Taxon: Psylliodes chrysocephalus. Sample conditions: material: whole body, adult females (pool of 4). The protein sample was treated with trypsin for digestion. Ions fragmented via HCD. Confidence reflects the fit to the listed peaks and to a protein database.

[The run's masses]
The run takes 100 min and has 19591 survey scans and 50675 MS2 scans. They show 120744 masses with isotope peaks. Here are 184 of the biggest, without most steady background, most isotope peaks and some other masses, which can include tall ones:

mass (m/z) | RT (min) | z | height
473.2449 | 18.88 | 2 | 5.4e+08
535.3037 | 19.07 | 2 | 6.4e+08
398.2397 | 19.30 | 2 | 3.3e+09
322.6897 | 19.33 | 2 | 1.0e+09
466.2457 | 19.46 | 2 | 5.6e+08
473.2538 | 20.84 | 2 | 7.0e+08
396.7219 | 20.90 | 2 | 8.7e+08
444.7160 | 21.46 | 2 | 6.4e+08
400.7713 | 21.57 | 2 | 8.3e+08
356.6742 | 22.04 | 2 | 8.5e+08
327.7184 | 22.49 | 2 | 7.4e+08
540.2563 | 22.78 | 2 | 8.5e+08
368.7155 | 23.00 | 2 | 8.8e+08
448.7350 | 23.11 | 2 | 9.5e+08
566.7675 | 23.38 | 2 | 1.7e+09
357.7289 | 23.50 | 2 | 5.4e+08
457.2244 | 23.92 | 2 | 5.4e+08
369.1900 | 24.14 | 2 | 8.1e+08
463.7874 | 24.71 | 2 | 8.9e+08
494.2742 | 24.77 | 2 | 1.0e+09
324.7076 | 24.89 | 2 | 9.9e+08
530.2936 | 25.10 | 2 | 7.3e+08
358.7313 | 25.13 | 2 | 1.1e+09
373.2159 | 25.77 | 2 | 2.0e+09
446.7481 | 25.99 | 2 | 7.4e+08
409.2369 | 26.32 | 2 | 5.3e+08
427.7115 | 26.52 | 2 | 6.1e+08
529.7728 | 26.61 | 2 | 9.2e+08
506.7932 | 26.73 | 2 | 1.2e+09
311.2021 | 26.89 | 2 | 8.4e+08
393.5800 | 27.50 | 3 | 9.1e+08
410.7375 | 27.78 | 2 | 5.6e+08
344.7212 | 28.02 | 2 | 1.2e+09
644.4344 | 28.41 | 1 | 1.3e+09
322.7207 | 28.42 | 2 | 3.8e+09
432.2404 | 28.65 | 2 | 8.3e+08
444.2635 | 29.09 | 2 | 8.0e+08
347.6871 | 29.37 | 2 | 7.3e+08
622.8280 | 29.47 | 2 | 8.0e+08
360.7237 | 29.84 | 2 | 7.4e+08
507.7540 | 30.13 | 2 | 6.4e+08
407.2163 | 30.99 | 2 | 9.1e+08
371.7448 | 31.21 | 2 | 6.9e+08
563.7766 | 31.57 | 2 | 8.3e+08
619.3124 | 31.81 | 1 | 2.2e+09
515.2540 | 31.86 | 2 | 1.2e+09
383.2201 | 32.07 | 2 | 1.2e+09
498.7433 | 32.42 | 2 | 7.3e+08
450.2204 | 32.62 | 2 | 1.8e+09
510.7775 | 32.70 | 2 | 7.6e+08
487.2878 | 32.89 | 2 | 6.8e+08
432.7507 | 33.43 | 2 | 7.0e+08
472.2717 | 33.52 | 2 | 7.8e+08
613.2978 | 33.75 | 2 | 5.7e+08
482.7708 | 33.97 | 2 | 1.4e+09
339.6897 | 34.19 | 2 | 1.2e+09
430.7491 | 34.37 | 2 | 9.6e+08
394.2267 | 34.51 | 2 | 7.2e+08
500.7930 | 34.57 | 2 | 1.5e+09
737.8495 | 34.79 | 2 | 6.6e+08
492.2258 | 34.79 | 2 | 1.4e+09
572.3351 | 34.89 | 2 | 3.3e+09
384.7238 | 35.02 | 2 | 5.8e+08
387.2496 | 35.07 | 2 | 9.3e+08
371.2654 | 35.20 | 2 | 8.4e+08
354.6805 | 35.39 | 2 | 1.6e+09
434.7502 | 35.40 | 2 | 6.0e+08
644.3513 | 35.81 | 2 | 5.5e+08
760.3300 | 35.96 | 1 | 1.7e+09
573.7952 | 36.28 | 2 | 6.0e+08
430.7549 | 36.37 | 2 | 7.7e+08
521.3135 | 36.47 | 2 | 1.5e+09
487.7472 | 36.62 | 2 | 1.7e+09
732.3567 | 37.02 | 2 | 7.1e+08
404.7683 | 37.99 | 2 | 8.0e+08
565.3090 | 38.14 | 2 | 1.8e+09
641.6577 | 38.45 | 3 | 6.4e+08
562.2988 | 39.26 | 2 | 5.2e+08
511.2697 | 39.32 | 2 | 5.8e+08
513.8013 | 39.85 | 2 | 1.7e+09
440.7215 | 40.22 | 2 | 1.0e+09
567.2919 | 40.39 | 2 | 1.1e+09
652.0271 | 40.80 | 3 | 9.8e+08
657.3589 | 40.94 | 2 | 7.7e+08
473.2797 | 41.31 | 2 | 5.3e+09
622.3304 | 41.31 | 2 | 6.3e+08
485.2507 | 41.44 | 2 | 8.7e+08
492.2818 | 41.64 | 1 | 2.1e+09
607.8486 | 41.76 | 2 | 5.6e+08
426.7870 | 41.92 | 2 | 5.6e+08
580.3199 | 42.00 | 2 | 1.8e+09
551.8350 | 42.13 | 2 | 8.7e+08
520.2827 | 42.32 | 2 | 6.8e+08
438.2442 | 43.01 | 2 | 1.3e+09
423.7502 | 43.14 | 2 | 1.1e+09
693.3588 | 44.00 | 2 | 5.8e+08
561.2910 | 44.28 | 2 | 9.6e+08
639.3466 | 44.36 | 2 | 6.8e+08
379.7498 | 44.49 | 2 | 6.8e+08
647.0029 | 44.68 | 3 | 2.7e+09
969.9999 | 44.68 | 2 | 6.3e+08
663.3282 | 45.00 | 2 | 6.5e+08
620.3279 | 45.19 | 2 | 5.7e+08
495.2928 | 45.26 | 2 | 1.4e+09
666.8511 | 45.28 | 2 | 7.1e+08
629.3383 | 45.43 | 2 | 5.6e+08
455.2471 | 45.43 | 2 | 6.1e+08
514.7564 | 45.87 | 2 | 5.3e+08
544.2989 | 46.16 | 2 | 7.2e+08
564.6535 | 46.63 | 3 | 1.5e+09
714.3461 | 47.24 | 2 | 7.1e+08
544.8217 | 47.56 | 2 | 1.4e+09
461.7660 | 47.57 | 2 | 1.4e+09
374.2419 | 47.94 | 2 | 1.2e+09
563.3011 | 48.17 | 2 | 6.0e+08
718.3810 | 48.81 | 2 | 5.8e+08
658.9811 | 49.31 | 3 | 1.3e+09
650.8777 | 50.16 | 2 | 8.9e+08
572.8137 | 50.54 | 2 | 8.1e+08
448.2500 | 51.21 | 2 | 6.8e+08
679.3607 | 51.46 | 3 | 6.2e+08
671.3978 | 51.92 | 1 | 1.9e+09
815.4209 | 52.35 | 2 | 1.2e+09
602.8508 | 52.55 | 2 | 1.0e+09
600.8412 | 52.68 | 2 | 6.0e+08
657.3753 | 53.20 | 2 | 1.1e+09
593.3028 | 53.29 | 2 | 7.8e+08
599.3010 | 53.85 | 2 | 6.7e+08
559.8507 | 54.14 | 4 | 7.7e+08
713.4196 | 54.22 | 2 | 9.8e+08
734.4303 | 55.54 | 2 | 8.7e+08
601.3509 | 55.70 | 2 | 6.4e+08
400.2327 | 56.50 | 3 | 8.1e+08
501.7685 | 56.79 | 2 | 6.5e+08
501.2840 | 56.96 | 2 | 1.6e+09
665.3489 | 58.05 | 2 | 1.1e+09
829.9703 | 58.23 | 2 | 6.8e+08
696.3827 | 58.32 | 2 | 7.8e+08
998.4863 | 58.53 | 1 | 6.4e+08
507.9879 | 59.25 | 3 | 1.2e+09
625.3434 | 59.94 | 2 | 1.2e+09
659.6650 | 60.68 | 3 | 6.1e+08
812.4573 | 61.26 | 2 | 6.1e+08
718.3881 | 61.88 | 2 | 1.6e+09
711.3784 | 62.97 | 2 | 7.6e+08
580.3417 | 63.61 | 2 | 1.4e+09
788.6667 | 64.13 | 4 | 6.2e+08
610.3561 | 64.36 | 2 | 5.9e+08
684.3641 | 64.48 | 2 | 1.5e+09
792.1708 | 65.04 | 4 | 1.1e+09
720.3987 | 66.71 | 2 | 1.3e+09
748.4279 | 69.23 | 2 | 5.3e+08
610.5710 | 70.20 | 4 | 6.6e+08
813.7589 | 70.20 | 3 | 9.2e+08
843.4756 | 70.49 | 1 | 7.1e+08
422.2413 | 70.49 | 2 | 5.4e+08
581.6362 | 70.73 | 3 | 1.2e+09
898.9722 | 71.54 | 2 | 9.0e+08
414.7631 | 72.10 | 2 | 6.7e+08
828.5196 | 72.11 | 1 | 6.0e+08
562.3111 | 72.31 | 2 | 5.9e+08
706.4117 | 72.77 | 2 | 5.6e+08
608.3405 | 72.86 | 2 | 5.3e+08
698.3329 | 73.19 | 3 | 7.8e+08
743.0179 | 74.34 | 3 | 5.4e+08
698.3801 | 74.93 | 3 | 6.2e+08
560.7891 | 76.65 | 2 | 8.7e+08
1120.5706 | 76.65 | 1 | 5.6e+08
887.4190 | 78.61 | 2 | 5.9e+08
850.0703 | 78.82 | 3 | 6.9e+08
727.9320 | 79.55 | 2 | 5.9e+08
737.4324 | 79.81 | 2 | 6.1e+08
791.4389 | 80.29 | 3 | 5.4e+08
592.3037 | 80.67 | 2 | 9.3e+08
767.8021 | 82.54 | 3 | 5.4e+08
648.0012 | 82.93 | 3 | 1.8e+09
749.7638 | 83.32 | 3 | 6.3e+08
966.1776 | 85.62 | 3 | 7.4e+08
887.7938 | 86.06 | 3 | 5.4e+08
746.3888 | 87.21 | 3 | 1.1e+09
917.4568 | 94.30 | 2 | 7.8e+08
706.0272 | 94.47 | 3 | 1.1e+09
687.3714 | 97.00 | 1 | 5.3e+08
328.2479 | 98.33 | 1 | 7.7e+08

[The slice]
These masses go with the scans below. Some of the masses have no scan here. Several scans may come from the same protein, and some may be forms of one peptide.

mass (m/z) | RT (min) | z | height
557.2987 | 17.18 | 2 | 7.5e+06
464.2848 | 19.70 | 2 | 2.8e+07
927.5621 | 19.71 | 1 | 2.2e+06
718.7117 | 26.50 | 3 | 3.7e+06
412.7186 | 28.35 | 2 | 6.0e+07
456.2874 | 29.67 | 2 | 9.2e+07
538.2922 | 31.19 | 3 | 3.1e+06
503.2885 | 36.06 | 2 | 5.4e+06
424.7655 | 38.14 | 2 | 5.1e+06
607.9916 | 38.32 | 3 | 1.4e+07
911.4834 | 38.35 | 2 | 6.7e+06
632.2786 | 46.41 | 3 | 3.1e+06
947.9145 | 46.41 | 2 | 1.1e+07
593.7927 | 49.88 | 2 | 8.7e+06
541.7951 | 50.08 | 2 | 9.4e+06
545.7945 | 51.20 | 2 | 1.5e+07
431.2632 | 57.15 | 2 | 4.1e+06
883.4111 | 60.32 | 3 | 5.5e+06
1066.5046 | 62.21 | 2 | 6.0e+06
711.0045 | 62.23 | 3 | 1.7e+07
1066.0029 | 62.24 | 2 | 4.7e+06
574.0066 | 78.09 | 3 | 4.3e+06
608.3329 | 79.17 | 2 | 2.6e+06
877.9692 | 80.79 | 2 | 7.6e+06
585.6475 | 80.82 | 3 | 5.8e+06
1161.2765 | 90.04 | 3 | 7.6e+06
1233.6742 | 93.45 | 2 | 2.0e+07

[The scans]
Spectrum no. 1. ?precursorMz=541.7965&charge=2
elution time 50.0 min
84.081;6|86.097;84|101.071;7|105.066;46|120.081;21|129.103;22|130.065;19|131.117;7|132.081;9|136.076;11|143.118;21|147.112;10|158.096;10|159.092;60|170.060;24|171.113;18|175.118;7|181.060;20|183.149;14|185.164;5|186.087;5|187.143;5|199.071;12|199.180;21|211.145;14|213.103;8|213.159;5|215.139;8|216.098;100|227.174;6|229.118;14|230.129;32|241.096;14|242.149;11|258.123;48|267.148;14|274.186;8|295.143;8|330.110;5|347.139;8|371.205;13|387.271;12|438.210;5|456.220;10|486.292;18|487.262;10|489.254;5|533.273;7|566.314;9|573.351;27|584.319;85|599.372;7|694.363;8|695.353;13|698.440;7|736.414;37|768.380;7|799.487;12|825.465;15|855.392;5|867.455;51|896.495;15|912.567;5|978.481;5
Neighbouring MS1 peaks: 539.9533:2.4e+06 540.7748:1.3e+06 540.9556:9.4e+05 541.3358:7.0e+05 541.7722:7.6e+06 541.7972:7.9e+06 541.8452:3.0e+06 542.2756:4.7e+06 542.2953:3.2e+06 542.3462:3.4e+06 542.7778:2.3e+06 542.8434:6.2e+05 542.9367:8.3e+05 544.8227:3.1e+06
Leading candidate: WALQPPGWK, highly likely
From: Glycylpeptide N-tetradecanoyltransferase (PSYICH_LOCUS3245, A0A9P0CL48)
Ion assignments: 84.081 imm. K-NH3, 86.097 imm. L/I, 101.071 imm. Q, 129.103 y1-H2O, 147.112 y1, 159.092 imm. W, 230.129 a2, 258.123 b2, 371.205 b3, 438.210 internal PPGW, 487.262 y4, 533.273 parent-NH3++, 584.319 y5, 695.353 y6-NH3, 825.465 y7, 896.495 y8

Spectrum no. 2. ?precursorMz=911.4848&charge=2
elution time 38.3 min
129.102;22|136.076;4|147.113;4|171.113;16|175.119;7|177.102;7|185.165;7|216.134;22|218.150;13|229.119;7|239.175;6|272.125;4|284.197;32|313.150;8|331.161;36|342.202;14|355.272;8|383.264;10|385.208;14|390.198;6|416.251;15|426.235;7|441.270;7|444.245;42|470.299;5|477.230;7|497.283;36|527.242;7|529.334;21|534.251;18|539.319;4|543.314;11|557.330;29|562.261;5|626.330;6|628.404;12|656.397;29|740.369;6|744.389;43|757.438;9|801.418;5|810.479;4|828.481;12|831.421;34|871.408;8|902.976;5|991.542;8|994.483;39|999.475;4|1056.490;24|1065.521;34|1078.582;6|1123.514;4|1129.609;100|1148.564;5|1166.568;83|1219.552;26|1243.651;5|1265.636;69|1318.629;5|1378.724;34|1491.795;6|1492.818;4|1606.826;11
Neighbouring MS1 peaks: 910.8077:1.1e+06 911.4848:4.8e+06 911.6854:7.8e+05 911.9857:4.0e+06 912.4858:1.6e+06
Leading candidate: SKDIIVTAYSPLGSGDAK, almost certain
From: NADP-dependent oxidoreductase domain-containing protein (PSYICH_LOCUS5853, A0A9P0GD85)
Ion assignments: 129.102 y1-H2O, 136.076 imm. Y, 147.113 y1, 171.113 internal LG, 216.134 b2, 218.150 y2, 229.119 internal DI, 313.150 b3-H2O, 331.161 b3, 342.202 internal DII, 390.198 y4, 416.251 a4, 426.235 b4-H2O, 441.270 internal DIIV, 444.245 b4, 470.299 internal KDII, 477.230 y5, 527.242 internal PLGSGD, 529.334 a5, 534.251 y6, 539.319 b5-H2O, 557.330 b5, 628.404 a6, 656.397 b6, 744.389 y8, 757.438 b7, 810.479 b8-H2O, 828.481 b8, 831.421 y9, 902.976 parent-NH3++, 991.542 b9, 994.483 y10, 1065.521 y11, 1078.582 b10, 1148.564 y12-H2O, 1166.568 y12, 1265.636 y13, 1378.724 y14, 1491.795 y15, 1606.826 y16

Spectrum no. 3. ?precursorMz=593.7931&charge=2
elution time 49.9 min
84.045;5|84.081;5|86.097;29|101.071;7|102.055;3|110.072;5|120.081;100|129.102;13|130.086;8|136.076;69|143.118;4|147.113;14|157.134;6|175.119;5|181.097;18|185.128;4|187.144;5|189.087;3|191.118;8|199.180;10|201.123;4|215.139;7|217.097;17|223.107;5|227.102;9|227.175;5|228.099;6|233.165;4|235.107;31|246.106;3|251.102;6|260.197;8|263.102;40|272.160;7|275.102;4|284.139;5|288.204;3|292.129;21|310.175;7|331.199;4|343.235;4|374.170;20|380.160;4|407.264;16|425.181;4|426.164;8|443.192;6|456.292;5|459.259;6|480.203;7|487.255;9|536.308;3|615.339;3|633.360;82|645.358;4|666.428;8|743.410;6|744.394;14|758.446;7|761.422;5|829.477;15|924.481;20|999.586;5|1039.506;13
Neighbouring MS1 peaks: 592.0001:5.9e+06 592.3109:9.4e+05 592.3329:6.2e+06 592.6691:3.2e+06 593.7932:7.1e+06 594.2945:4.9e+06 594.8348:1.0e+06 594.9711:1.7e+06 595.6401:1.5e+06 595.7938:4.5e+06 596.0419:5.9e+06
Leading candidate: FDYQPEFLK, almost certain
From: Glycylpeptide N-tetradecanoyltransferase (PSYICH_LOCUS3245, A0A9P0CL48)
Ion assignments: 84.045 imm. E-H2O, 84.081 imm. K-NH3, 86.097 imm. L/I, 101.071 imm. Q, 102.055 imm. E, 120.081 imm. F, 129.102 y1-H2O, 130.086 y1-NH3, 136.076 imm. Y, 147.113 y1, 227.102 internal PE, 235.107 a2, 260.197 y2, 263.102 b2, 292.129 internal YQ, 374.170 internal PEF, 407.264 y3, 426.164 b3, 487.255 internal PEFL, 536.308 y4, 633.360 y5, 743.410 y6-H2O, 744.394 y6-NH3, 761.422 y6, 924.481 y7, 1039.506 y8

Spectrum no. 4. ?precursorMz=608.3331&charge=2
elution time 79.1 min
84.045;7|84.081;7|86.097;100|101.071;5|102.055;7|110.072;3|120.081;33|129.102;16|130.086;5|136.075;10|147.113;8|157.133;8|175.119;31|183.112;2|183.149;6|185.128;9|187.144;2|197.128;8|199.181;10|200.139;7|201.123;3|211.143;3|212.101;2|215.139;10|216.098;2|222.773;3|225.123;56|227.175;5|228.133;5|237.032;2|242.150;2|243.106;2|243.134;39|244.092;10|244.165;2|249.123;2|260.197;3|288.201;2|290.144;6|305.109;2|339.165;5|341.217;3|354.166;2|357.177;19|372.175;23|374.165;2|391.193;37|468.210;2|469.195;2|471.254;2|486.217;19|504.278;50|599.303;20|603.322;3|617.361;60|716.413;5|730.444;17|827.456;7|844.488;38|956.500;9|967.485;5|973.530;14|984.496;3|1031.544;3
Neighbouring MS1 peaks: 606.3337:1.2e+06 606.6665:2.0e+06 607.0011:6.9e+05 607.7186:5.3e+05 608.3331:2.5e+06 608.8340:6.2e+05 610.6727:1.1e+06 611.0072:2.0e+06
Leading candidate: (+42.01)-SLENLLITDR, almost certain
From: CRAL-TRIO domain-containing protein (PSYICH_LOCUS8424, A0A9P0GGD7)
Ion assignments: 84.045 imm. E-H2O, 86.097 imm. L/I, 102.055 a1, 175.119 y1, 199.181 internal LL-CO, 200.139 internal NL-CO, 215.139 a2, 216.098 internal EN-CO, 225.123 b2-H2O, 227.175 internal LL, 228.133 internal NL, 243.134 b2, 244.092 internal EN, 290.144 y2, 339.165 internal LEN-H2O, 341.217 internal NLL, 354.166 b3-H2O, 357.177 internal LEN, 372.175 b3, 374.165 y3-NH3, 391.193 y3, 468.210 b4-H2O, 469.195 b4-NH3, 486.217 b4, 504.278 y4, 599.303 b5, 617.361 y5, 730.444 y6, 827.456 y7-NH3, 844.488 y7, 956.500 y8-NH3, 973.530 y8

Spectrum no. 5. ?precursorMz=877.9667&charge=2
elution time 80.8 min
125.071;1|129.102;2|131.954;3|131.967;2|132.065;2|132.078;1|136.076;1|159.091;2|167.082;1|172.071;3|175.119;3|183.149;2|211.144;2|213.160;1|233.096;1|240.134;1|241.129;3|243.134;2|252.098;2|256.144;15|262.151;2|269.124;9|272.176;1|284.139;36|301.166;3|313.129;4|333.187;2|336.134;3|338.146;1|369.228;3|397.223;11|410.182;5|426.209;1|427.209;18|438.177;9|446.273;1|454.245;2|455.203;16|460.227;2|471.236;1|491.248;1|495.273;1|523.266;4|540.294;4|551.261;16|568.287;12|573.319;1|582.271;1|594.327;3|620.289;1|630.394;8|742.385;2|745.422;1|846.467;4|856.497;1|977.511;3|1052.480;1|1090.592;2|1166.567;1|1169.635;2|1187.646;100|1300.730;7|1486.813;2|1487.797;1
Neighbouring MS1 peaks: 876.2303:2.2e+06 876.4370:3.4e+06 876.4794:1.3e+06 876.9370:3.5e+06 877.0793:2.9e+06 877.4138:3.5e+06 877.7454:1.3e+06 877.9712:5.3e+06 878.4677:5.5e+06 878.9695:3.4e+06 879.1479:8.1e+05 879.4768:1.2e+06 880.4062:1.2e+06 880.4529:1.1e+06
Leading candidate: GNPWIPLMTDALISAR, almost certain
From: Glycylpeptide N-tetradecanoyltransferase (PSYICH_LOCUS3245, A0A9P0CL48)
Ion assignments: 159.091 imm. W, 172.071 b2, 175.119 y1, 183.149 internal IP-CO, 211.144 internal IP, 233.096 internal MT, 241.129 a3, 252.098 b3-NH3, 256.144 internal PW-CO, 269.124 b3, 284.139 internal PW, 333.187 y3, 397.223 internal PWI, 427.209 a4, 438.177 b4-NH3, 446.273 y4, 455.203 b4, 540.294 a5, 551.261 b5-NH3, 568.287 b5, 594.327 y11++, 630.394 y6, 745.422 y7, 846.467 y8, 977.511 y9, 1090.592 y10, 1169.635 y11-H2O, 1187.646 y11, 1300.730 y12, 1486.813 y13

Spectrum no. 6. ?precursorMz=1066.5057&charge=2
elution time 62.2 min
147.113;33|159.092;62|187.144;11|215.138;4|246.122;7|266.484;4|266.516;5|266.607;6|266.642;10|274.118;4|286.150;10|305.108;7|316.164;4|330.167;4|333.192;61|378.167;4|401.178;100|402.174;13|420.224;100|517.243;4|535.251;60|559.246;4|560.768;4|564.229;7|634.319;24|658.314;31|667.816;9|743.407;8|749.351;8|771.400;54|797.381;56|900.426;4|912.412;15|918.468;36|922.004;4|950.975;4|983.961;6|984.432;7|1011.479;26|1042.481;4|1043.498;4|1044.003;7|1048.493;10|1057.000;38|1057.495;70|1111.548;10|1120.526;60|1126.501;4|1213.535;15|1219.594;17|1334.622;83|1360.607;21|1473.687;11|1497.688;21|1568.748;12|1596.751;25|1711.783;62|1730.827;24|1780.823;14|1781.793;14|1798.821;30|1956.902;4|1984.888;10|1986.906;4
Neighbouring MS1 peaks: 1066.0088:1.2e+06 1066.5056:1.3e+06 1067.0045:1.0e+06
Leading candidate: REDGTVIFSDVDYVDSWK picked at isotope +1, almost certain
From: NADP-dependent oxidoreductase domain-containing protein (PSYICH_LOCUS5853, A0A9P0GD85)
Ion assignments: 147.113 y1, 159.092 imm. W, 246.122 internal SW-CO, 274.118 internal SW, 286.150 b2, 316.164 y2-NH3, 333.192 y2, 378.167 internal VDY, 401.178 b3, 420.224 y3, 517.243 y4-H2O, 535.251 y4, 559.246 b5, 560.768 b10++, 634.319 y5, 658.314 b6, 667.816 b12++, 743.407 a7, 749.351 b13++, 771.400 b7, 797.381 y6, 912.412 y7, 918.468 b8, 984.432 b17-NH3++, 1011.479 y8, 1057.000 parent-H2O++, 1057.495 parent-NH3++, 1120.526 b10, 1126.501 y9, 1213.535 y10, 1219.594 b11, 1334.622 b12, 1360.607 y11, 1473.687 y12, 1497.688 b13, 1568.748 a14, 1596.751 b14, 1711.783 b15, 1730.827 y15, 1781.793 b16-NH3, 1798.821 b16, 1956.902 y17-H2O, 1984.888 b17

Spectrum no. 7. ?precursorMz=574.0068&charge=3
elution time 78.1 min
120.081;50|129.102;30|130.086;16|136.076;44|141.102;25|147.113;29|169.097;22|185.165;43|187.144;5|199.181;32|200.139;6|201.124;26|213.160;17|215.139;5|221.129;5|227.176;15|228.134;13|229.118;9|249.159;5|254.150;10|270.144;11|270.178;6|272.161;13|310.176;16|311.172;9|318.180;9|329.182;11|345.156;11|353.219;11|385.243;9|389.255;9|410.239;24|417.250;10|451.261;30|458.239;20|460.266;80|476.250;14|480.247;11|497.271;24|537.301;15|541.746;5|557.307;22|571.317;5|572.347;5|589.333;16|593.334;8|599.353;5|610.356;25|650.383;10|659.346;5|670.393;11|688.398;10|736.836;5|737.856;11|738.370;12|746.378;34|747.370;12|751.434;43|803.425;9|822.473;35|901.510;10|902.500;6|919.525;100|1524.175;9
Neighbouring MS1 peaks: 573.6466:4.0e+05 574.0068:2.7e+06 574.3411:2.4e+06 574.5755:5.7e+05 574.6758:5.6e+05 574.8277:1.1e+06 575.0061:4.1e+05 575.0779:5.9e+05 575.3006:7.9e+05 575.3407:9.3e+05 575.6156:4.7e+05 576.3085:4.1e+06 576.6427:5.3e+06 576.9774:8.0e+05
Leading candidate: LVGFISAIPATLNIYK, almost certain
From: Glycylpeptide N-tetradecanoyltransferase (PSYICH_LOCUS3245, A0A9P0CL48)
Ion assignments: 120.081 imm. F, 129.102 y1-H2O, 130.086 y1-NH3, 136.076 imm. Y, 141.102 internal PA-CO, 147.113 y1, 169.097 internal PA, 185.165 a2, 187.144 internal TL-CO, 200.139 internal LN-CO, 201.124 internal IS, 213.160 b2, 215.139 internal TL, 228.134 internal LN, 254.150 internal ISA-H2O, 270.144 internal PAT, 270.178 b3, 272.161 internal ISA, 310.176 y2, 311.172 internal TLN-H2O, 318.180 internal GFI, 329.182 internal TLN, 353.219 internal AIPA, 385.243 internal ISAI, 389.255 a4, 417.250 b4, 451.261 y8-H2O++, 460.266 y8++, 497.271 internal PATLN, 537.301 y4, 599.353 b6-H2O, 610.356 internal PATLNI, 650.383 y5, 670.393 b7-H2O, 688.398 b7, 751.434 y6, 822.473 y7, 901.510 y8-H2O, 902.500 y8-NH3, 919.525 y8

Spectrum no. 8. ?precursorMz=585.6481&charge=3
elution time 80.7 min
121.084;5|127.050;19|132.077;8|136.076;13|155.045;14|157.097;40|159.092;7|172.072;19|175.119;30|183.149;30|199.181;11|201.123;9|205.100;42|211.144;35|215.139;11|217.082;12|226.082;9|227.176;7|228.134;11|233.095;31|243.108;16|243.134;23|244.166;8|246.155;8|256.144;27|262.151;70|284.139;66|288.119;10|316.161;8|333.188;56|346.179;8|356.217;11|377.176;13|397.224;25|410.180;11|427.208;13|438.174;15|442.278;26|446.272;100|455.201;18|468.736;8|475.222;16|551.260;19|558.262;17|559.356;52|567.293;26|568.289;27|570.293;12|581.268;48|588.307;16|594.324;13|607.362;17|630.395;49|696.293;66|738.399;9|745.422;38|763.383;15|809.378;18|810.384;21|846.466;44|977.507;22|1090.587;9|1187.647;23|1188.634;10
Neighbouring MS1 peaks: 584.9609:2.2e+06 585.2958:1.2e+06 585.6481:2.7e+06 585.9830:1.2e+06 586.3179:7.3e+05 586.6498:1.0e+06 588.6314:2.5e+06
The same neutral mass as scan 5, in a different charge state and at about the same time. Recurring here: that scan's y4, y6, y7, y8, y9, y10, y11 and y11++.
Leading candidate: GNPWIPLMTDALISAR, almost certain
From: Glycylpeptide N-tetradecanoyltransferase (PSYICH_LOCUS3245, A0A9P0CL48)
Ion assignments: 155.045 b2-NH3, 159.092 imm. W, 172.072 b2, 175.119 y1, 246.155 y2, 288.119 internal TDA, 316.161 y3-NH3, 333.188 y3, 346.179 internal LMT, 397.224 internal PWI, 427.208 a4, 438.174 b4-NH3, 446.272 y4, 455.201 b4, 551.260 b5-NH3, 558.262 internal PLMTD, 559.356 y5, 568.289 b5, 594.324 y11++, 607.362 internal PWIPL, 630.395 y6, 738.399 internal PWIPLM, 745.422 y7, 846.466 y8, 977.507 y9, 1090.587 y10, 1187.647 y11

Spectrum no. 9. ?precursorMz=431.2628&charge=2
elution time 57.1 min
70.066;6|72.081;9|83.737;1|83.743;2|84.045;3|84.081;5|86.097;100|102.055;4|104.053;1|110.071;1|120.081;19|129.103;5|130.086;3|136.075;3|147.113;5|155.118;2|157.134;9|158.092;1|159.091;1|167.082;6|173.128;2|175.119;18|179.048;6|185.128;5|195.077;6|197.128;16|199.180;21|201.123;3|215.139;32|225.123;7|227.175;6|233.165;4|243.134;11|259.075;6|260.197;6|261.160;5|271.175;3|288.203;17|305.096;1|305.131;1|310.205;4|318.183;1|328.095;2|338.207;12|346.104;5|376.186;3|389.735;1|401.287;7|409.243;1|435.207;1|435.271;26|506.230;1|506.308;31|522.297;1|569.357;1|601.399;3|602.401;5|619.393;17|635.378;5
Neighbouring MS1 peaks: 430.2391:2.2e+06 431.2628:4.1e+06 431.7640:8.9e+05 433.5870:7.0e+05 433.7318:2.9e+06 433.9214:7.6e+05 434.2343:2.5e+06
Leading candidate: ELLAFLR, almost certain
From: Carboxylic ester hydrolase (PSYICH_LOCUS10734, A0A9P0GHM9)
Ion assignments: 84.045 imm. E-H2O, 86.097 imm. L/I, 102.055 a1, 120.081 imm. F, 157.134 internal LA-CO, 158.092 y1-NH3, 175.119 y1, 185.128 internal LA, 199.180 internal LL-CO, 215.139 a2, 225.123 b2-H2O, 227.175 internal LL, 233.165 internal FL-CO, 243.134 b2, 261.160 internal FL, 271.175 y2-NH3, 288.203 y2, 338.207 b3-H2O, 409.243 b4-H2O, 435.271 y3, 506.308 y4, 619.393 y5

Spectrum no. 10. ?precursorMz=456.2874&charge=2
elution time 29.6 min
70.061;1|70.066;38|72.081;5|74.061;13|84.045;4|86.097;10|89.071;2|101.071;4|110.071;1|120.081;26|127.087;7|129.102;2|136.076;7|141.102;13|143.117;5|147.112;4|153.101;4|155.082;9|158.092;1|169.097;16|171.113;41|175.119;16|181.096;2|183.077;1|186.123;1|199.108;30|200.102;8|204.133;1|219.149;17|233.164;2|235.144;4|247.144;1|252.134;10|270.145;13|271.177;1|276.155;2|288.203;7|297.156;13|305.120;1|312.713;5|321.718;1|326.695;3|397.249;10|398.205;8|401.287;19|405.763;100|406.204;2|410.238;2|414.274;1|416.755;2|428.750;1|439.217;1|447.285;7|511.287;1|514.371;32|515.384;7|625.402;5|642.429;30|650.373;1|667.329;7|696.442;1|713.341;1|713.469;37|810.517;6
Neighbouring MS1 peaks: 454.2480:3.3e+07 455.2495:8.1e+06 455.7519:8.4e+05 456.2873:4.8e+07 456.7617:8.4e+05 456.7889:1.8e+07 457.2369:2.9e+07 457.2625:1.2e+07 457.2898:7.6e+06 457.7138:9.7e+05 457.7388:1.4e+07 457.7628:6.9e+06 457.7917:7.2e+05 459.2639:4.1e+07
Leading candidate: TPAQIILR, about even / TPAQILLR, about even
Leucine and isoleucine cannot be told apart here.
From: NADP-dependent oxidoreductase domain-containing protein (PSYICH_LOCUS5853, A0A9P0GD85)
Ion assignments for the leading candidate: 70.066 imm. P, 74.061 a1, 84.045 imm. Q-NH3, 86.097 imm. L/I, 101.071 imm. Q, 141.102 internal PA-CO, 158.092 y1-NH3, 169.097 internal PA, 171.113 a2, 175.119 y1, 181.096 b2-H2O, 199.108 b2, 200.102 internal AQ, 252.134 b3-H2O, 270.145 b3, 271.177 y2-NH3, 288.203 y2, 297.156 internal PAQ, 321.718 y5++, 397.249 y7-NH3++, 398.205 b4, 401.287 y3, 405.763 y7++, 410.238 internal PAQI, 447.285 parent-H2O++, 511.287 b5, 514.371 y4, 625.402 y5-NH3, 642.429 y5, 696.442 y6-NH3, 713.469 y6, 810.517 y7

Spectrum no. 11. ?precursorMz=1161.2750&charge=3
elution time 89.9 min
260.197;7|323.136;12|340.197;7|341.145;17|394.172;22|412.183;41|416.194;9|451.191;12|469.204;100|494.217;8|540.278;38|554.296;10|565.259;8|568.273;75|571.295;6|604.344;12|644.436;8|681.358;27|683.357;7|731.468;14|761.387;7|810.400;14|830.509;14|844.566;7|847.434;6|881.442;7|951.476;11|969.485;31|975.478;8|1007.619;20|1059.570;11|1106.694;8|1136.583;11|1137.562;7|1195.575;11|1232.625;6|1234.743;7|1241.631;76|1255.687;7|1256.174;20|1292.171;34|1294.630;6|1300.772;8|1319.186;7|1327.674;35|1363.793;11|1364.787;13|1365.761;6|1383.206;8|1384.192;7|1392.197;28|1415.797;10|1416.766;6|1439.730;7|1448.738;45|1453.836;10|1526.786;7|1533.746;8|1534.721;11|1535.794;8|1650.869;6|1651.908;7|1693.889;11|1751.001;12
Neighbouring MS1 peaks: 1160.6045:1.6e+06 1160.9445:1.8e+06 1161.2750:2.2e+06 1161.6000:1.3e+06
Leading candidate: LGGGMPGLSQAPPPSDAPVVDTAEQVYISSLALLK picked at isotope +3, about even / LGGGMPGLSQAPPPSDAPVVDTAEQ(+0.98)VYISSLALLK picked at isotope +2, less likely
Deamidation and a 13C precursor both add about 1 Da.
From: 26S proteasome non-ATPase regulatory subunit 14 (PSYICH_LOCUS10305, A0A9P0CV26)
Ion assignments for the leading candidate: 260.197 y2, 416.194 b5, 644.436 y6, 683.357 b8, 731.468 y7, 844.566 y8, 951.476 b11-H2O, 969.485 b11, 1007.619 y9, 1106.694 y10, 1234.743 y11, 1255.687 y24++, 1363.793 y12, 1364.787 y12 M+1, 1533.746 b17

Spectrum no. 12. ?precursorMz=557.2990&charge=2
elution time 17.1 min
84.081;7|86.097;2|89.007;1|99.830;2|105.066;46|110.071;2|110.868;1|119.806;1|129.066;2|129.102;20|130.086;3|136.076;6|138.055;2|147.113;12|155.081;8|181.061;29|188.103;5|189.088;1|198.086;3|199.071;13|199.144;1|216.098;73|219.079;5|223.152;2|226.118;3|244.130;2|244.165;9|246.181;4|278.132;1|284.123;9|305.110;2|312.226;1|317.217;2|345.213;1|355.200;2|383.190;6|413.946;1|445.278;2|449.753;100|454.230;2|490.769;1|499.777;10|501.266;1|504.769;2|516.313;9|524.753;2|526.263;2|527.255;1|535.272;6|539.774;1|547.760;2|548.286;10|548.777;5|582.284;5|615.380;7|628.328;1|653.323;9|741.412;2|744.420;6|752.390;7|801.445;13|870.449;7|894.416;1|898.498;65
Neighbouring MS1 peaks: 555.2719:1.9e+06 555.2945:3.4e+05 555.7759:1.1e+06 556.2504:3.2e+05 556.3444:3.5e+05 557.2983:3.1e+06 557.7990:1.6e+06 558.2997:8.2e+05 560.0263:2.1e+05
Leading candidate: SQPGEVAQAVK, almost certain
From: NADP-dependent oxidoreductase domain-containing protein (PSYICH_LOCUS5853, A0A9P0GD85)
Ion assignments: 84.081 imm. K-NH3, 129.102 y1-H2O, 130.086 y1-NH3, 147.113 y1, 155.081 internal PG, 188.103 a2, 198.086 b2-H2O, 199.071 b2-NH3, 216.098 b2, 226.118 internal QP, 246.181 y2, 284.123 internal PGE, 317.217 y3, 383.190 internal PGEV, 445.278 y4, 449.753 y9++, 454.230 internal PGEVA, 516.313 y5, 582.284 internal PGEVAQ, 615.380 y6, 744.420 y7, 801.445 y8, 898.498 y9

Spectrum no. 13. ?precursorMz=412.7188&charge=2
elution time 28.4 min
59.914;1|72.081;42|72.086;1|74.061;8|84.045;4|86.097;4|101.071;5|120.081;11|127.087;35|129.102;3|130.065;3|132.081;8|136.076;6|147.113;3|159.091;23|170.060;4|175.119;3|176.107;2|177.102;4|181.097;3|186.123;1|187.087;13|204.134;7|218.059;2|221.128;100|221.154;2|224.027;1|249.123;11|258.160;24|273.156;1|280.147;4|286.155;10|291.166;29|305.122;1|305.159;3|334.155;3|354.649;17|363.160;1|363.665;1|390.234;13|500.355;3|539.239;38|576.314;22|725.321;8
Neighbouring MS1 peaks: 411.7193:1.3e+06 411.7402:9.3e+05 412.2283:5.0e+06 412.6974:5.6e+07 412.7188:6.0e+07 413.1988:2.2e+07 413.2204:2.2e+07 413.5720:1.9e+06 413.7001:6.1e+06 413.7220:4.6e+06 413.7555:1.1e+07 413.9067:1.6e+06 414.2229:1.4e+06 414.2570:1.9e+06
Leading candidate: TFWVSGK, almost certain
From: C-type lectin domain-containing protein (PSYICH_LOCUS10545, A0A9P0GBZ3)
Ion assignments: 72.081 imm. V, 74.061 a1, 120.081 imm. F, 129.102 y1-H2O, 147.113 y1, 159.091 imm. W, 186.123 y2-H2O, 204.134 y2, 221.128 a2, 249.123 b2, 258.160 internal WV-CO, 273.156 y3-H2O, 280.147 y5-NH3++, 286.155 internal WV, 291.166 y3, 334.155 internal FW, 390.234 y4, 576.314 y5

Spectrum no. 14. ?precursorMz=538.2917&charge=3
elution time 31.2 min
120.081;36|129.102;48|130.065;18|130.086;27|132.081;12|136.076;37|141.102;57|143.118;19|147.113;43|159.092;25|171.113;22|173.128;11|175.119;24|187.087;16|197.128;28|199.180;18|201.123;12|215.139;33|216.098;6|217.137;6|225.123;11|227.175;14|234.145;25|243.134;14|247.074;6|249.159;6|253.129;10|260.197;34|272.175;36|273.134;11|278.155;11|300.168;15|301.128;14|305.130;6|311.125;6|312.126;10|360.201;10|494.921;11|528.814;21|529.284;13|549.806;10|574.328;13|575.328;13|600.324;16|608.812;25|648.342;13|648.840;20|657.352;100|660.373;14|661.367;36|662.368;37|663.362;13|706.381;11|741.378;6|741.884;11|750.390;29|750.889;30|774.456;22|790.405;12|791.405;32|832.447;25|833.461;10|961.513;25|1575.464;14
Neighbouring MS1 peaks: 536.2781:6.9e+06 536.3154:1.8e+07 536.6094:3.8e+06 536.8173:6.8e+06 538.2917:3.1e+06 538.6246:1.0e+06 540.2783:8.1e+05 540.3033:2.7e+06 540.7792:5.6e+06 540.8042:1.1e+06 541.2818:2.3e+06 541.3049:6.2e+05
Leading candidate: LWNTFHRPDLVSK, almost certain
From: NADP-dependent oxidoreductase domain-containing protein (PSYICH_LOCUS5853, A0A9P0GD85)
Ion assignments: 120.081 imm. F, 129.102 y1-H2O, 130.086 y1-NH3, 147.113 y1, 159.092 imm. W, 215.139 y4-NH3++, 234.145 y2, 272.175 a2, 300.168 b2, 549.806 y9++, 600.324 y10++, 648.342 y11-H2O++, 648.840 y11-NH3++, 657.352 y11++, 741.378 y12-H2O++, 741.884 y12-NH3++, 750.390 y12++, 750.889 y12++ M+1

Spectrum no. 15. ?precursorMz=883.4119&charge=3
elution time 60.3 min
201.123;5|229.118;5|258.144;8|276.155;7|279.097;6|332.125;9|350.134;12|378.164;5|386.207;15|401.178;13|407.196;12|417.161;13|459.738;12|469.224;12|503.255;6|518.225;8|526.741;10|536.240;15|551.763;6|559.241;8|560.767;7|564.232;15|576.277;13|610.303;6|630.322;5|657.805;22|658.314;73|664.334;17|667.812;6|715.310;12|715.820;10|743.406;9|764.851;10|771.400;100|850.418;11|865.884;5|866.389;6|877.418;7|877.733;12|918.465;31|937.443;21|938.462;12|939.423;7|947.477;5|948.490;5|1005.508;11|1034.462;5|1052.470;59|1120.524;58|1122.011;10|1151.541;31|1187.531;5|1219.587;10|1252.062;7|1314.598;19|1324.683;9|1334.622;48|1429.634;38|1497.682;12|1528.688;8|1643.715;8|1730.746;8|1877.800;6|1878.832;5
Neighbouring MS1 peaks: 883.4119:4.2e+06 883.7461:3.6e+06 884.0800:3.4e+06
Leading candidate: REDGTVIFSDVDYVDSWKEMEK, almost certain
From: NADP-dependent oxidoreductase domain-containing protein (PSYICH_LOCUS5853, A0A9P0GD85)
Ion assignments: 201.123 internal TV, 258.144 y2-H2O, 276.155 y2, 279.097 internal DY, 332.125 internal FSD-H2O, 350.134 internal FSD, 378.164 internal VDY, 386.207 b7++, 401.178 b3, 407.196 y3, 417.161 internal SDVD, 459.738 b8++, 469.224 y7++, 503.255 b9++, 518.225 y4-H2O, 526.741 y8++, 536.240 y4, 551.763 b10-H2O++, 559.241 b5, 560.767 b10++, 576.277 y9++, 610.303 b11++, 630.322 a6, 657.805 y10++, 658.314 b6, 664.334 y5, 667.812 b12++, 715.310 y11++, 743.406 a7, 764.851 y12++, 771.400 b7, 850.418 y6, 865.884 y14++, 866.389 y14++ M+1, 877.418 parent-H2O+++, 877.733 parent-NH3+++, 918.465 b8, 937.443 y7, 939.423 y15++, 1005.508 b9, 1034.462 y8-H2O, 1052.470 y8, 1120.524 b10, 1151.541 y9, 1219.587 b11, 1314.598 y10, 1334.622 b12, 1429.634 y11, 1497.682 b13, 1528.688 y12, 1643.715 y13, 1730.746 y14, 1877.800 y15

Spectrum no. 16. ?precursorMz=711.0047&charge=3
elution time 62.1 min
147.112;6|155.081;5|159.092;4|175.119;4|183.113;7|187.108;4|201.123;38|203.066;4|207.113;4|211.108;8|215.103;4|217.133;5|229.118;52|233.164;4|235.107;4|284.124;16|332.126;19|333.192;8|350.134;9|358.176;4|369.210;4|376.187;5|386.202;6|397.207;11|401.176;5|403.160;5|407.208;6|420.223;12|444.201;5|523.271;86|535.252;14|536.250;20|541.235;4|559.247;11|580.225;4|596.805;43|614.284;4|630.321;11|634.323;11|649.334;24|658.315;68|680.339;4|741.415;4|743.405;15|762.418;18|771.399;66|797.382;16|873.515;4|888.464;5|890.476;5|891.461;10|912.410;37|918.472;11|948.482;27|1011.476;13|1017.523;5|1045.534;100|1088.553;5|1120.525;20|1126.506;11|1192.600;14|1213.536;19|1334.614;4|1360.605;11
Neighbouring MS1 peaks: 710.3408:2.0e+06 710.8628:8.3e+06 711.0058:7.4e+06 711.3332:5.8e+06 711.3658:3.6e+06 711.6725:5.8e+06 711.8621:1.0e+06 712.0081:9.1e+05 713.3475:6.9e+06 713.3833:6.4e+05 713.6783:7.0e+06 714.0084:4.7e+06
Against scan 15, the neutral mass is about 517.22 Da lighter. Shared peaks include scan 15's b3, b5, b6, b7, b7++, b8, b10 and b12. Shifted by that mass: that scan's y5 to 147.112 (y1 here), y6 to 333.192 (y2 here), y7 to 420.223 (y3 here), y8 to 535.252 (y4 here), y9 to 634.323 (y5 here).
Leading candidate: REDGTVIFSDVDYVDSWK, almost certain
From: NADP-dependent oxidoreductase domain-containing protein (PSYICH_LOCUS5853, A0A9P0GD85)
Ion assignments: 147.112 y1, 159.092 imm. W, 332.126 internal FSD-H2O, 333.192 y2, 350.134 internal FSD, 386.202 b7++, 401.176 b3, 420.223 y3, 535.252 y4, 541.235 b5-H2O, 559.247 b5, 630.321 a6, 634.323 y5, 658.315 b6, 743.405 a7, 771.399 b7, 797.382 y6, 890.476 a8, 912.410 y7, 918.472 b8, 1011.476 y8, 1120.525 b10, 1126.506 y9, 1213.536 y10, 1334.614 b12, 1360.605 y11
Likely co-fragmented peptide: EVFPGEIIEMTR/2 at m/z 710.86, with 175.119 y1, 229.118 b2, 376.187 b3, 407.208 y3, 536.250 y4, 649.334 y5, 762.418 y6, 891.461 y7, 948.482 y8, 1045.534 y9, 1192.600 y10

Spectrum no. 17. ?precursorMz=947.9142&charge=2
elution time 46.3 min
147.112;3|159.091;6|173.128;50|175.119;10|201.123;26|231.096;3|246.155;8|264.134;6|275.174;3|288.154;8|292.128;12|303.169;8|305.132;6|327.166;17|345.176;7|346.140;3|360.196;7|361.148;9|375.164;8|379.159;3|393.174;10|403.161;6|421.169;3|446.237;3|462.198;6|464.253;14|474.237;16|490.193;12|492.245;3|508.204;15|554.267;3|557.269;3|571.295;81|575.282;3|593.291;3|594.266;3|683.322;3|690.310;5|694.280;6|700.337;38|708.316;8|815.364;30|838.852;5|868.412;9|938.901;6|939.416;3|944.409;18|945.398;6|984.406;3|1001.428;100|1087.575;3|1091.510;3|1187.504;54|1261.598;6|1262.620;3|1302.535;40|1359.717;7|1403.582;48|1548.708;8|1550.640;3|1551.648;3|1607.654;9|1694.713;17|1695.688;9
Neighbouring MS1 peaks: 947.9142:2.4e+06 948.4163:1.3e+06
Leading candidate: SISGFTDWGEDEPNNAR, almost certain
From: C-type lectin domain-containing protein (PSYICH_LOCUS10545, A0A9P0GBZ3)
Ion assignments: 159.091 imm. W, 173.128 a2, 175.119 y1, 201.123 b2, 246.155 y2, 288.154 b3, 292.128 internal SGF, 327.166 b4-H2O, 345.176 b4, 360.196 y3, 393.174 internal SGFT, 403.161 internal TDW, 421.169 internal GFTD, 464.253 a5, 474.237 y4, 492.245 b5, 554.267 y5-NH3, 571.295 y5, 575.282 b6-H2O, 593.291 b6, 690.310 b7-H2O, 700.337 y6, 708.316 b7, 815.364 y7, 838.852 y15-H2O++, 938.901 parent-H2O++, 944.409 y8, 984.406 y9-NH3, 1001.428 y9, 1187.504 y10, 1302.535 y11, 1403.582 y12, 1550.640 y13, 1551.648 y13 M+1, 1607.654 y14, 1694.713 y15

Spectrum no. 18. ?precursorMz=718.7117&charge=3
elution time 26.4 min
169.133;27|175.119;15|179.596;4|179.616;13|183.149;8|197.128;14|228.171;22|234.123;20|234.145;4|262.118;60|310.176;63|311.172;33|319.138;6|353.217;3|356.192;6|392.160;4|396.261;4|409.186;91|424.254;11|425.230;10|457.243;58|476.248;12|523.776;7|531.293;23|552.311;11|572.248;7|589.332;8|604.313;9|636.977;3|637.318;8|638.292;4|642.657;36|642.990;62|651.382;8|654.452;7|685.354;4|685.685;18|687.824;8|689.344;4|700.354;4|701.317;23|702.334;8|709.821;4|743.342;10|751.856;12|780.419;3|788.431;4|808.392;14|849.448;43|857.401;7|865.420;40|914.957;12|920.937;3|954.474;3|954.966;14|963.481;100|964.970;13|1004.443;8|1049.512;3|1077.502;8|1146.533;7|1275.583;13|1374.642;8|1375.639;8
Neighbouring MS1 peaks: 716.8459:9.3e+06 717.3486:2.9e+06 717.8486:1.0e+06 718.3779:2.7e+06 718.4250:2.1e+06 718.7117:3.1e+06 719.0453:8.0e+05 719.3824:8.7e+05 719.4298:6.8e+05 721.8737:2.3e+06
Leading candidate: VKPVNLQVEC(+57.02)HPYLNQSK picked at isotope +1, almost certain
From: NADP-dependent oxidoreductase domain-containing protein (PSYICH_LOCUS5853, A0A9P0GD85)
Ion assignments: 228.171 b2, 234.145 y2, 311.172 internal PVN, 356.192 internal NLQ, 424.254 internal PVNL, 425.230 y7++, 476.248 y4, 552.311 internal PVNLQ, 589.332 y5, 638.292 y10++, 642.657 y16+++, 642.990 y16+++ M+1, 651.382 internal PVNLQV, 685.354 y17+++, 685.685 y17+++ M+1, 687.824 y11++, 743.342 y12-NH3++, 751.856 y12++, 808.392 y13++, 849.448 y7, 865.420 y14++, 914.957 y15++, 954.474 y16-H2O++, 954.966 y16-NH3++, 963.481 y16++, 1146.533 y9, 1275.583 y10, 1374.642 y11, 1375.639 y11 M+1

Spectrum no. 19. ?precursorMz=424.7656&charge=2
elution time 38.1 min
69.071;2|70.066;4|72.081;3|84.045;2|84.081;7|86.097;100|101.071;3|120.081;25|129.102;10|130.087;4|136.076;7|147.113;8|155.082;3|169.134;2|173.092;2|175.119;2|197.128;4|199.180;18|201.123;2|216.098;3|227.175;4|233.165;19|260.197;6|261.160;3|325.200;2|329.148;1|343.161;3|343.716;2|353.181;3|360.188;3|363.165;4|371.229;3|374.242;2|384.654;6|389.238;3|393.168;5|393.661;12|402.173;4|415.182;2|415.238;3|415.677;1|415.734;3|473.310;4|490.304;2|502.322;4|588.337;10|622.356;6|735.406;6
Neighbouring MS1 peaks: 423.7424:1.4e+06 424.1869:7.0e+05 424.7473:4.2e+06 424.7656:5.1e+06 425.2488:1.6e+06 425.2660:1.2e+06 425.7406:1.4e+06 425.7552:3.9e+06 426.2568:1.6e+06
Leading candidate: IIVYVNK, less likely / LLTNFIK, less likely
The evidence is split between these peptides.
Ion assignments for the leading candidate: 72.081 imm. V, 84.081 imm. K-NH3, 86.097 imm. L/I, 129.102 y1-H2O, 130.087 y1-NH3, 136.076 imm. Y, 147.113 y1, 199.180 a2, 227.175 b2, 261.160 y2, 622.356 y5

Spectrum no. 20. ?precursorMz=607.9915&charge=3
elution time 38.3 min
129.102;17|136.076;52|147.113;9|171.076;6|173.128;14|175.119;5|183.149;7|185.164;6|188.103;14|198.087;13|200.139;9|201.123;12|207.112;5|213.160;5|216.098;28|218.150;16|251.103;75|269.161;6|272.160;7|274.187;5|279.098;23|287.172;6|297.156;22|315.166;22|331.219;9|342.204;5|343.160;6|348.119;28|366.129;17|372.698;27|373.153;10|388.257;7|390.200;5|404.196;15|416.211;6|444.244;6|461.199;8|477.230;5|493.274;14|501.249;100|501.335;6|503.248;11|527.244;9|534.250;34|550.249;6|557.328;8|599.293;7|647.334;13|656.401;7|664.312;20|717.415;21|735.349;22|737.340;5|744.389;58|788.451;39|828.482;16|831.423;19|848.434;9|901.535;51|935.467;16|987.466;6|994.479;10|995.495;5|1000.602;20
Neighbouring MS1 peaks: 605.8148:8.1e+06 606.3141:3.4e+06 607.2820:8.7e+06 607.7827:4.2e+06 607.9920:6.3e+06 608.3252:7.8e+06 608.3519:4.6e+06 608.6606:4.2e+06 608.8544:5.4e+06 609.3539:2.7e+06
The same neutral mass as scan 2, at another charge and at about the same time. Shared peaks include scan 2's y1, y2, y4, y5, y6, y8, y9 and y10.
Leading candidate: SKDIIVTAYSPLGSGDAK, almost certain
From: NADP-dependent oxidoreductase domain-containing protein (PSYICH_LOCUS5853, A0A9P0GD85)
Ion assignments: 129.102 y1-H2O, 136.076 imm. Y, 147.113 y1, 200.139 y2-H2O, 201.123 y2-NH3, 218.150 y2, 272.160 internal VTA, 315.166 y3-H2O, 342.204 internal DII, 372.698 y8++, 390.200 y4, 416.211 y9++, 444.244 b4, 477.230 y5, 527.244 internal PLGSGD, 534.250 y6, 557.328 b5, 647.334 y7, 656.401 b6, 744.389 y8, 828.482 b8, 831.423 y9, 994.479 y10
Likely co-fragmented peptide: DYSLAYPPC(+57.02)K/2 at m/z 607.28, with 279.098 b2, 366.129 b3, 404.196 y3, 501.249 y4, 550.249 b5, 664.312 y5, 735.349 y6, 848.434 y7, 935.467 y8

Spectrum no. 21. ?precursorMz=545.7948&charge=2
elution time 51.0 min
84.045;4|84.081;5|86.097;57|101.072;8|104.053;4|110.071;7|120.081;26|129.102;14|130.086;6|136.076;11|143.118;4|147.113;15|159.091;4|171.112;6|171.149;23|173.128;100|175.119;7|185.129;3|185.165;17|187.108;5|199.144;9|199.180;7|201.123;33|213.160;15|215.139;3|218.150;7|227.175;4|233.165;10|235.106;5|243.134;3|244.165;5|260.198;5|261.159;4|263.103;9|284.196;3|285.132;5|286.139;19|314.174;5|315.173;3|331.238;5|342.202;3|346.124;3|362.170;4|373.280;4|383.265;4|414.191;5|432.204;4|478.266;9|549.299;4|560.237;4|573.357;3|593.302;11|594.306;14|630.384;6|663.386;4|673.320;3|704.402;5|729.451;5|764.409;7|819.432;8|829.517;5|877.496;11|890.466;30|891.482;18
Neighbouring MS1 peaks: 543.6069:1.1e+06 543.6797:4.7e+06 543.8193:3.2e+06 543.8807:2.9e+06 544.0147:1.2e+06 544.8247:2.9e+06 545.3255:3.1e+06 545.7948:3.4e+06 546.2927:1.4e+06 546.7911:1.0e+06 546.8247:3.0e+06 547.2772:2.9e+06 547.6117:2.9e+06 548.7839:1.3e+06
Leading candidate: TVADMLELAK, almost certain
From: 26S proteasome non-ATPase regulatory subunit 14 (PSYICH_LOCUS10305, A0A9P0CV26)
Ion assignments: 84.045 imm. E-H2O, 84.081 imm. K-NH3, 86.097 imm. L/I, 104.053 imm. M, 129.102 y1-H2O, 130.086 y1-NH3, 143.118 internal VA-CO, 147.113 y1, 171.112 internal VA, 173.128 a2, 185.129 internal LA, 201.123 b2, 215.139 internal LE-CO, 218.150 y2, 243.134 internal LE, 244.165 a3, 286.139 internal VAD, 314.174 internal ELA, 331.238 y3, 573.357 y5, 704.402 y6, 819.432 y7, 890.466 y8

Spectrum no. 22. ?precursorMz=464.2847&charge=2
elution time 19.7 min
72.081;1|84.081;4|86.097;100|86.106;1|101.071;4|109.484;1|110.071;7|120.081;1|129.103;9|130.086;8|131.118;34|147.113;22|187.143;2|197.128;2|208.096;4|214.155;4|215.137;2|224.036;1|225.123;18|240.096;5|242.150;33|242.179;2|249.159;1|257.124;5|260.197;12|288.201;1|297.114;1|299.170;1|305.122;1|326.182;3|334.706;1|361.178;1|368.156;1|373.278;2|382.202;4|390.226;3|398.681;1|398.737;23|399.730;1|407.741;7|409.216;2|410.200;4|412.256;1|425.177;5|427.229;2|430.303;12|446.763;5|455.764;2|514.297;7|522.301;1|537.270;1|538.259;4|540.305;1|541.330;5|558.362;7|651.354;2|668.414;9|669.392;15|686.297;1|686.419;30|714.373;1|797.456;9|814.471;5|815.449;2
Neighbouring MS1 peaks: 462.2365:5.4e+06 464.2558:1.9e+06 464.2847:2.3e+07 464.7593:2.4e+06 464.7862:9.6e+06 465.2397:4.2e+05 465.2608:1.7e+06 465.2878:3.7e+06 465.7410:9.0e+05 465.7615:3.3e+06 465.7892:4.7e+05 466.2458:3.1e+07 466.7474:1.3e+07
Leading candidate: LQQQGLIK, almost certain
From: NADP-dependent oxidoreductase domain-containing protein (PSYICH_LOCUS5853, A0A9P0GD85)
Ion assignments: 84.081 imm. K-NH3, 86.097 imm. L/I, 101.071 imm. Q, 129.103 y1-H2O, 130.086 y1-NH3, 147.113 y1, 214.155 a2, 225.123 b2-NH3, 242.150 b2, 257.124 internal QQ, 260.197 y2, 299.170 internal QGL, 373.278 y3, 407.741 y7++, 412.256 internal QGLI, 427.229 internal QQGL, 430.303 y4, 538.259 b5-NH3, 541.330 y5-NH3, 558.362 y5, 669.392 y6-NH3, 686.419 y6, 797.456 y7-NH3, 814.471 y7

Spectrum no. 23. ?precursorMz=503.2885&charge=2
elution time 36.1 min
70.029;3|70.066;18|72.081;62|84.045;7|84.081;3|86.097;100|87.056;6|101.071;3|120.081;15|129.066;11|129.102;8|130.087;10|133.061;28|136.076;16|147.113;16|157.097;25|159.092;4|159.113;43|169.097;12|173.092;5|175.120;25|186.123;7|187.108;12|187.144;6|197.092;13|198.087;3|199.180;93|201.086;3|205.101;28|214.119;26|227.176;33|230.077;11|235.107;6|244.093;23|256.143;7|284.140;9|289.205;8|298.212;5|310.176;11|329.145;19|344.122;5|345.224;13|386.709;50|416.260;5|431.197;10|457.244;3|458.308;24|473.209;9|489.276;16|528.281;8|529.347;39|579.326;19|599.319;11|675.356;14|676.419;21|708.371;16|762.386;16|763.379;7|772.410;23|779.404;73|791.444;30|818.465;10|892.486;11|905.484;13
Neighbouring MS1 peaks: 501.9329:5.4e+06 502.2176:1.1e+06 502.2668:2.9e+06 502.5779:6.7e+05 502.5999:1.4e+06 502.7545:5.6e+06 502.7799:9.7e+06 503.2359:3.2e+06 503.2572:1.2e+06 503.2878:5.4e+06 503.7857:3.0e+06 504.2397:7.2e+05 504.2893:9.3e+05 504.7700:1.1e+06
Leading candidate: LLAEYLQR, almost certain
From: Glycylpeptide N-tetradecanoyltransferase (PSYICH_LOCUS3245, A0A9P0CL48)
Ion assignments: 84.045 imm. E-H2O, 86.097 imm. L/I, 101.071 imm. Q, 136.076 imm. Y, 175.120 y1, 199.180 a2, 227.176 b2, 298.212 b3, 416.260 y3, 579.326 y4, 708.371 y5, 762.386 y6-NH3, 779.404 y6, 892.486 y7
Likely co-fragmented peptide: VNDFALAVR/2 at m/z 502.78, with 214.119 b2, 329.145 b3, 345.224 y3, 458.308 y4, 529.347 y5, 791.444 y7, 905.484 y8

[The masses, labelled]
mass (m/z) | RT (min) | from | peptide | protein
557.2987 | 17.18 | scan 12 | SQPGEVAQAVK | NADP-dependent oxidoreductase domain-containing protein (A0A9P0GD85)
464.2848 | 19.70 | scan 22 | LQQQGLIK | NADP-dependent oxidoreductase domain-containing protein (A0A9P0GD85)
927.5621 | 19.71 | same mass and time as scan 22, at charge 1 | LQQQGLIK | NADP-dependent oxidoreductase domain-containing protein (A0A9P0GD85)
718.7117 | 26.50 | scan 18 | VKPVNLQVEC(+57.02)HPYLNQSK picked at isotope +1 | NADP-dependent oxidoreductase domain-containing protein (A0A9P0GD85)
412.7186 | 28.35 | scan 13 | TFWVSGK | C-type lectin domain-containing protein (A0A9P0GBZ3)
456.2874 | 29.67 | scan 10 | TPAQIILR (I or L uncertain) | NADP-dependent oxidoreductase domain-containing protein (A0A9P0GD85)
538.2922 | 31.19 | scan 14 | LWNTFHRPDLVSK | NADP-dependent oxidoreductase domain-containing protein (A0A9P0GD85)
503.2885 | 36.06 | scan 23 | LLAEYLQR | Glycylpeptide N-tetradecanoyltransferase (A0A9P0CL48)
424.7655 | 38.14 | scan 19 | IIVYVNK (only a guess) | -
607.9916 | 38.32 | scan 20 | SKDIIVTAYSPLGSGDAK | NADP-dependent oxidoreductase domain-containing protein (A0A9P0GD85)
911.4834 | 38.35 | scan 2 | SKDIIVTAYSPLGSGDAK | NADP-dependent oxidoreductase domain-containing protein (A0A9P0GD85)
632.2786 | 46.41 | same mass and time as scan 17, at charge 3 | SISGFTDWGEDEPNNAR | C-type lectin domain-containing protein (A0A9P0GBZ3)
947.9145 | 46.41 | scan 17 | SISGFTDWGEDEPNNAR | C-type lectin domain-containing protein (A0A9P0GBZ3)
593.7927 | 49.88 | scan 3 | FDYQPEFLK | Glycylpeptide N-tetradecanoyltransferase (A0A9P0CL48)
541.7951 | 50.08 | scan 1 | WALQPPGWK | Glycylpeptide N-tetradecanoyltransferase (A0A9P0CL48)
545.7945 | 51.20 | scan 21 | TVADMLELAK | 26S proteasome non-ATPase regulatory subunit 14 (A0A9P0CV26)
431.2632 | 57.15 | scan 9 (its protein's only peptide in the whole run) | ELLAFLR | Carboxylic ester hydrolase (A0A9P0GHM9) (rests on one peptide)
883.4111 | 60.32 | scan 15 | REDGTVIFSDVDYVDSWKEMEK | NADP-dependent oxidoreductase domain-containing protein (A0A9P0GD85)
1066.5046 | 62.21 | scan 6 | REDGTVIFSDVDYVDSWK picked at isotope +1 | NADP-dependent oxidoreductase domain-containing protein (A0A9P0GD85)
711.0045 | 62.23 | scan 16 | REDGTVIFSDVDYVDSWK | NADP-dependent oxidoreductase domain-containing protein (A0A9P0GD85)
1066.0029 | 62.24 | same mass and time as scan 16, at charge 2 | REDGTVIFSDVDYVDSWK | NADP-dependent oxidoreductase domain-containing protein (A0A9P0GD85)
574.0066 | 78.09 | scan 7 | LVGFISAIPATLNIYK | Glycylpeptide N-tetradecanoyltransferase (A0A9P0CL48)
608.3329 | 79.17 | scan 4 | (+42.01)-SLENLLITDR | CRAL-TRIO domain-containing protein (A0A9P0GGD7)
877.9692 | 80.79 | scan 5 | GNPWIPLMTDALISAR | Glycylpeptide N-tetradecanoyltransferase (A0A9P0CL48)
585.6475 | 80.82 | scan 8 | GNPWIPLMTDALISAR | Glycylpeptide N-tetradecanoyltransferase (A0A9P0CL48)
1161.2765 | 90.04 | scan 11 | LGGGMPGLSQAPPPSDAPVVDTAEQVYISSLALLK picked at isotope +3 (uncertain) | 26S proteasome non-ATPase regulatory subunit 14 (A0A9P0CV26)
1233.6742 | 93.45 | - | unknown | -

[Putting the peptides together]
- Scans 1, 3, 5, 7, 8 and 23: 5 peptides of Glycylpeptide N-tetradecanoyltransferase (PSYICH_LOCUS3245, A0A9P0CL48). These scans cover residues 176-193, 208-223, 338-345 and 413-428 of its 481 residues.
- Scans 2, 6, 10, 12, 14, 15, 16, 18, 20 and 22: 8 peptides of NADP-dependent oxidoreductase domain-containing protein (PSYICH_LOCUS5853, A0A9P0GD85). These scans cover residues 25-35, 81-93, 128-157, 178-195, 202-219 and 236-243 of its 309 residues.
- Scans 11 and 21: 2 peptides of 26S proteasome non-ATPase regulatory subunit 14 (PSYICH_LOCUS10305, A0A9P0CV26). These scans cover residues 7-41 and 245-254 of its 311 residues.
- Scans 13 and 17: 2 peptides of C-type lectin domain-containing protein (PSYICH_LOCUS10545, A0A9P0GBZ3). These scans cover residues 88-94 and 111-127 of its 164 residues.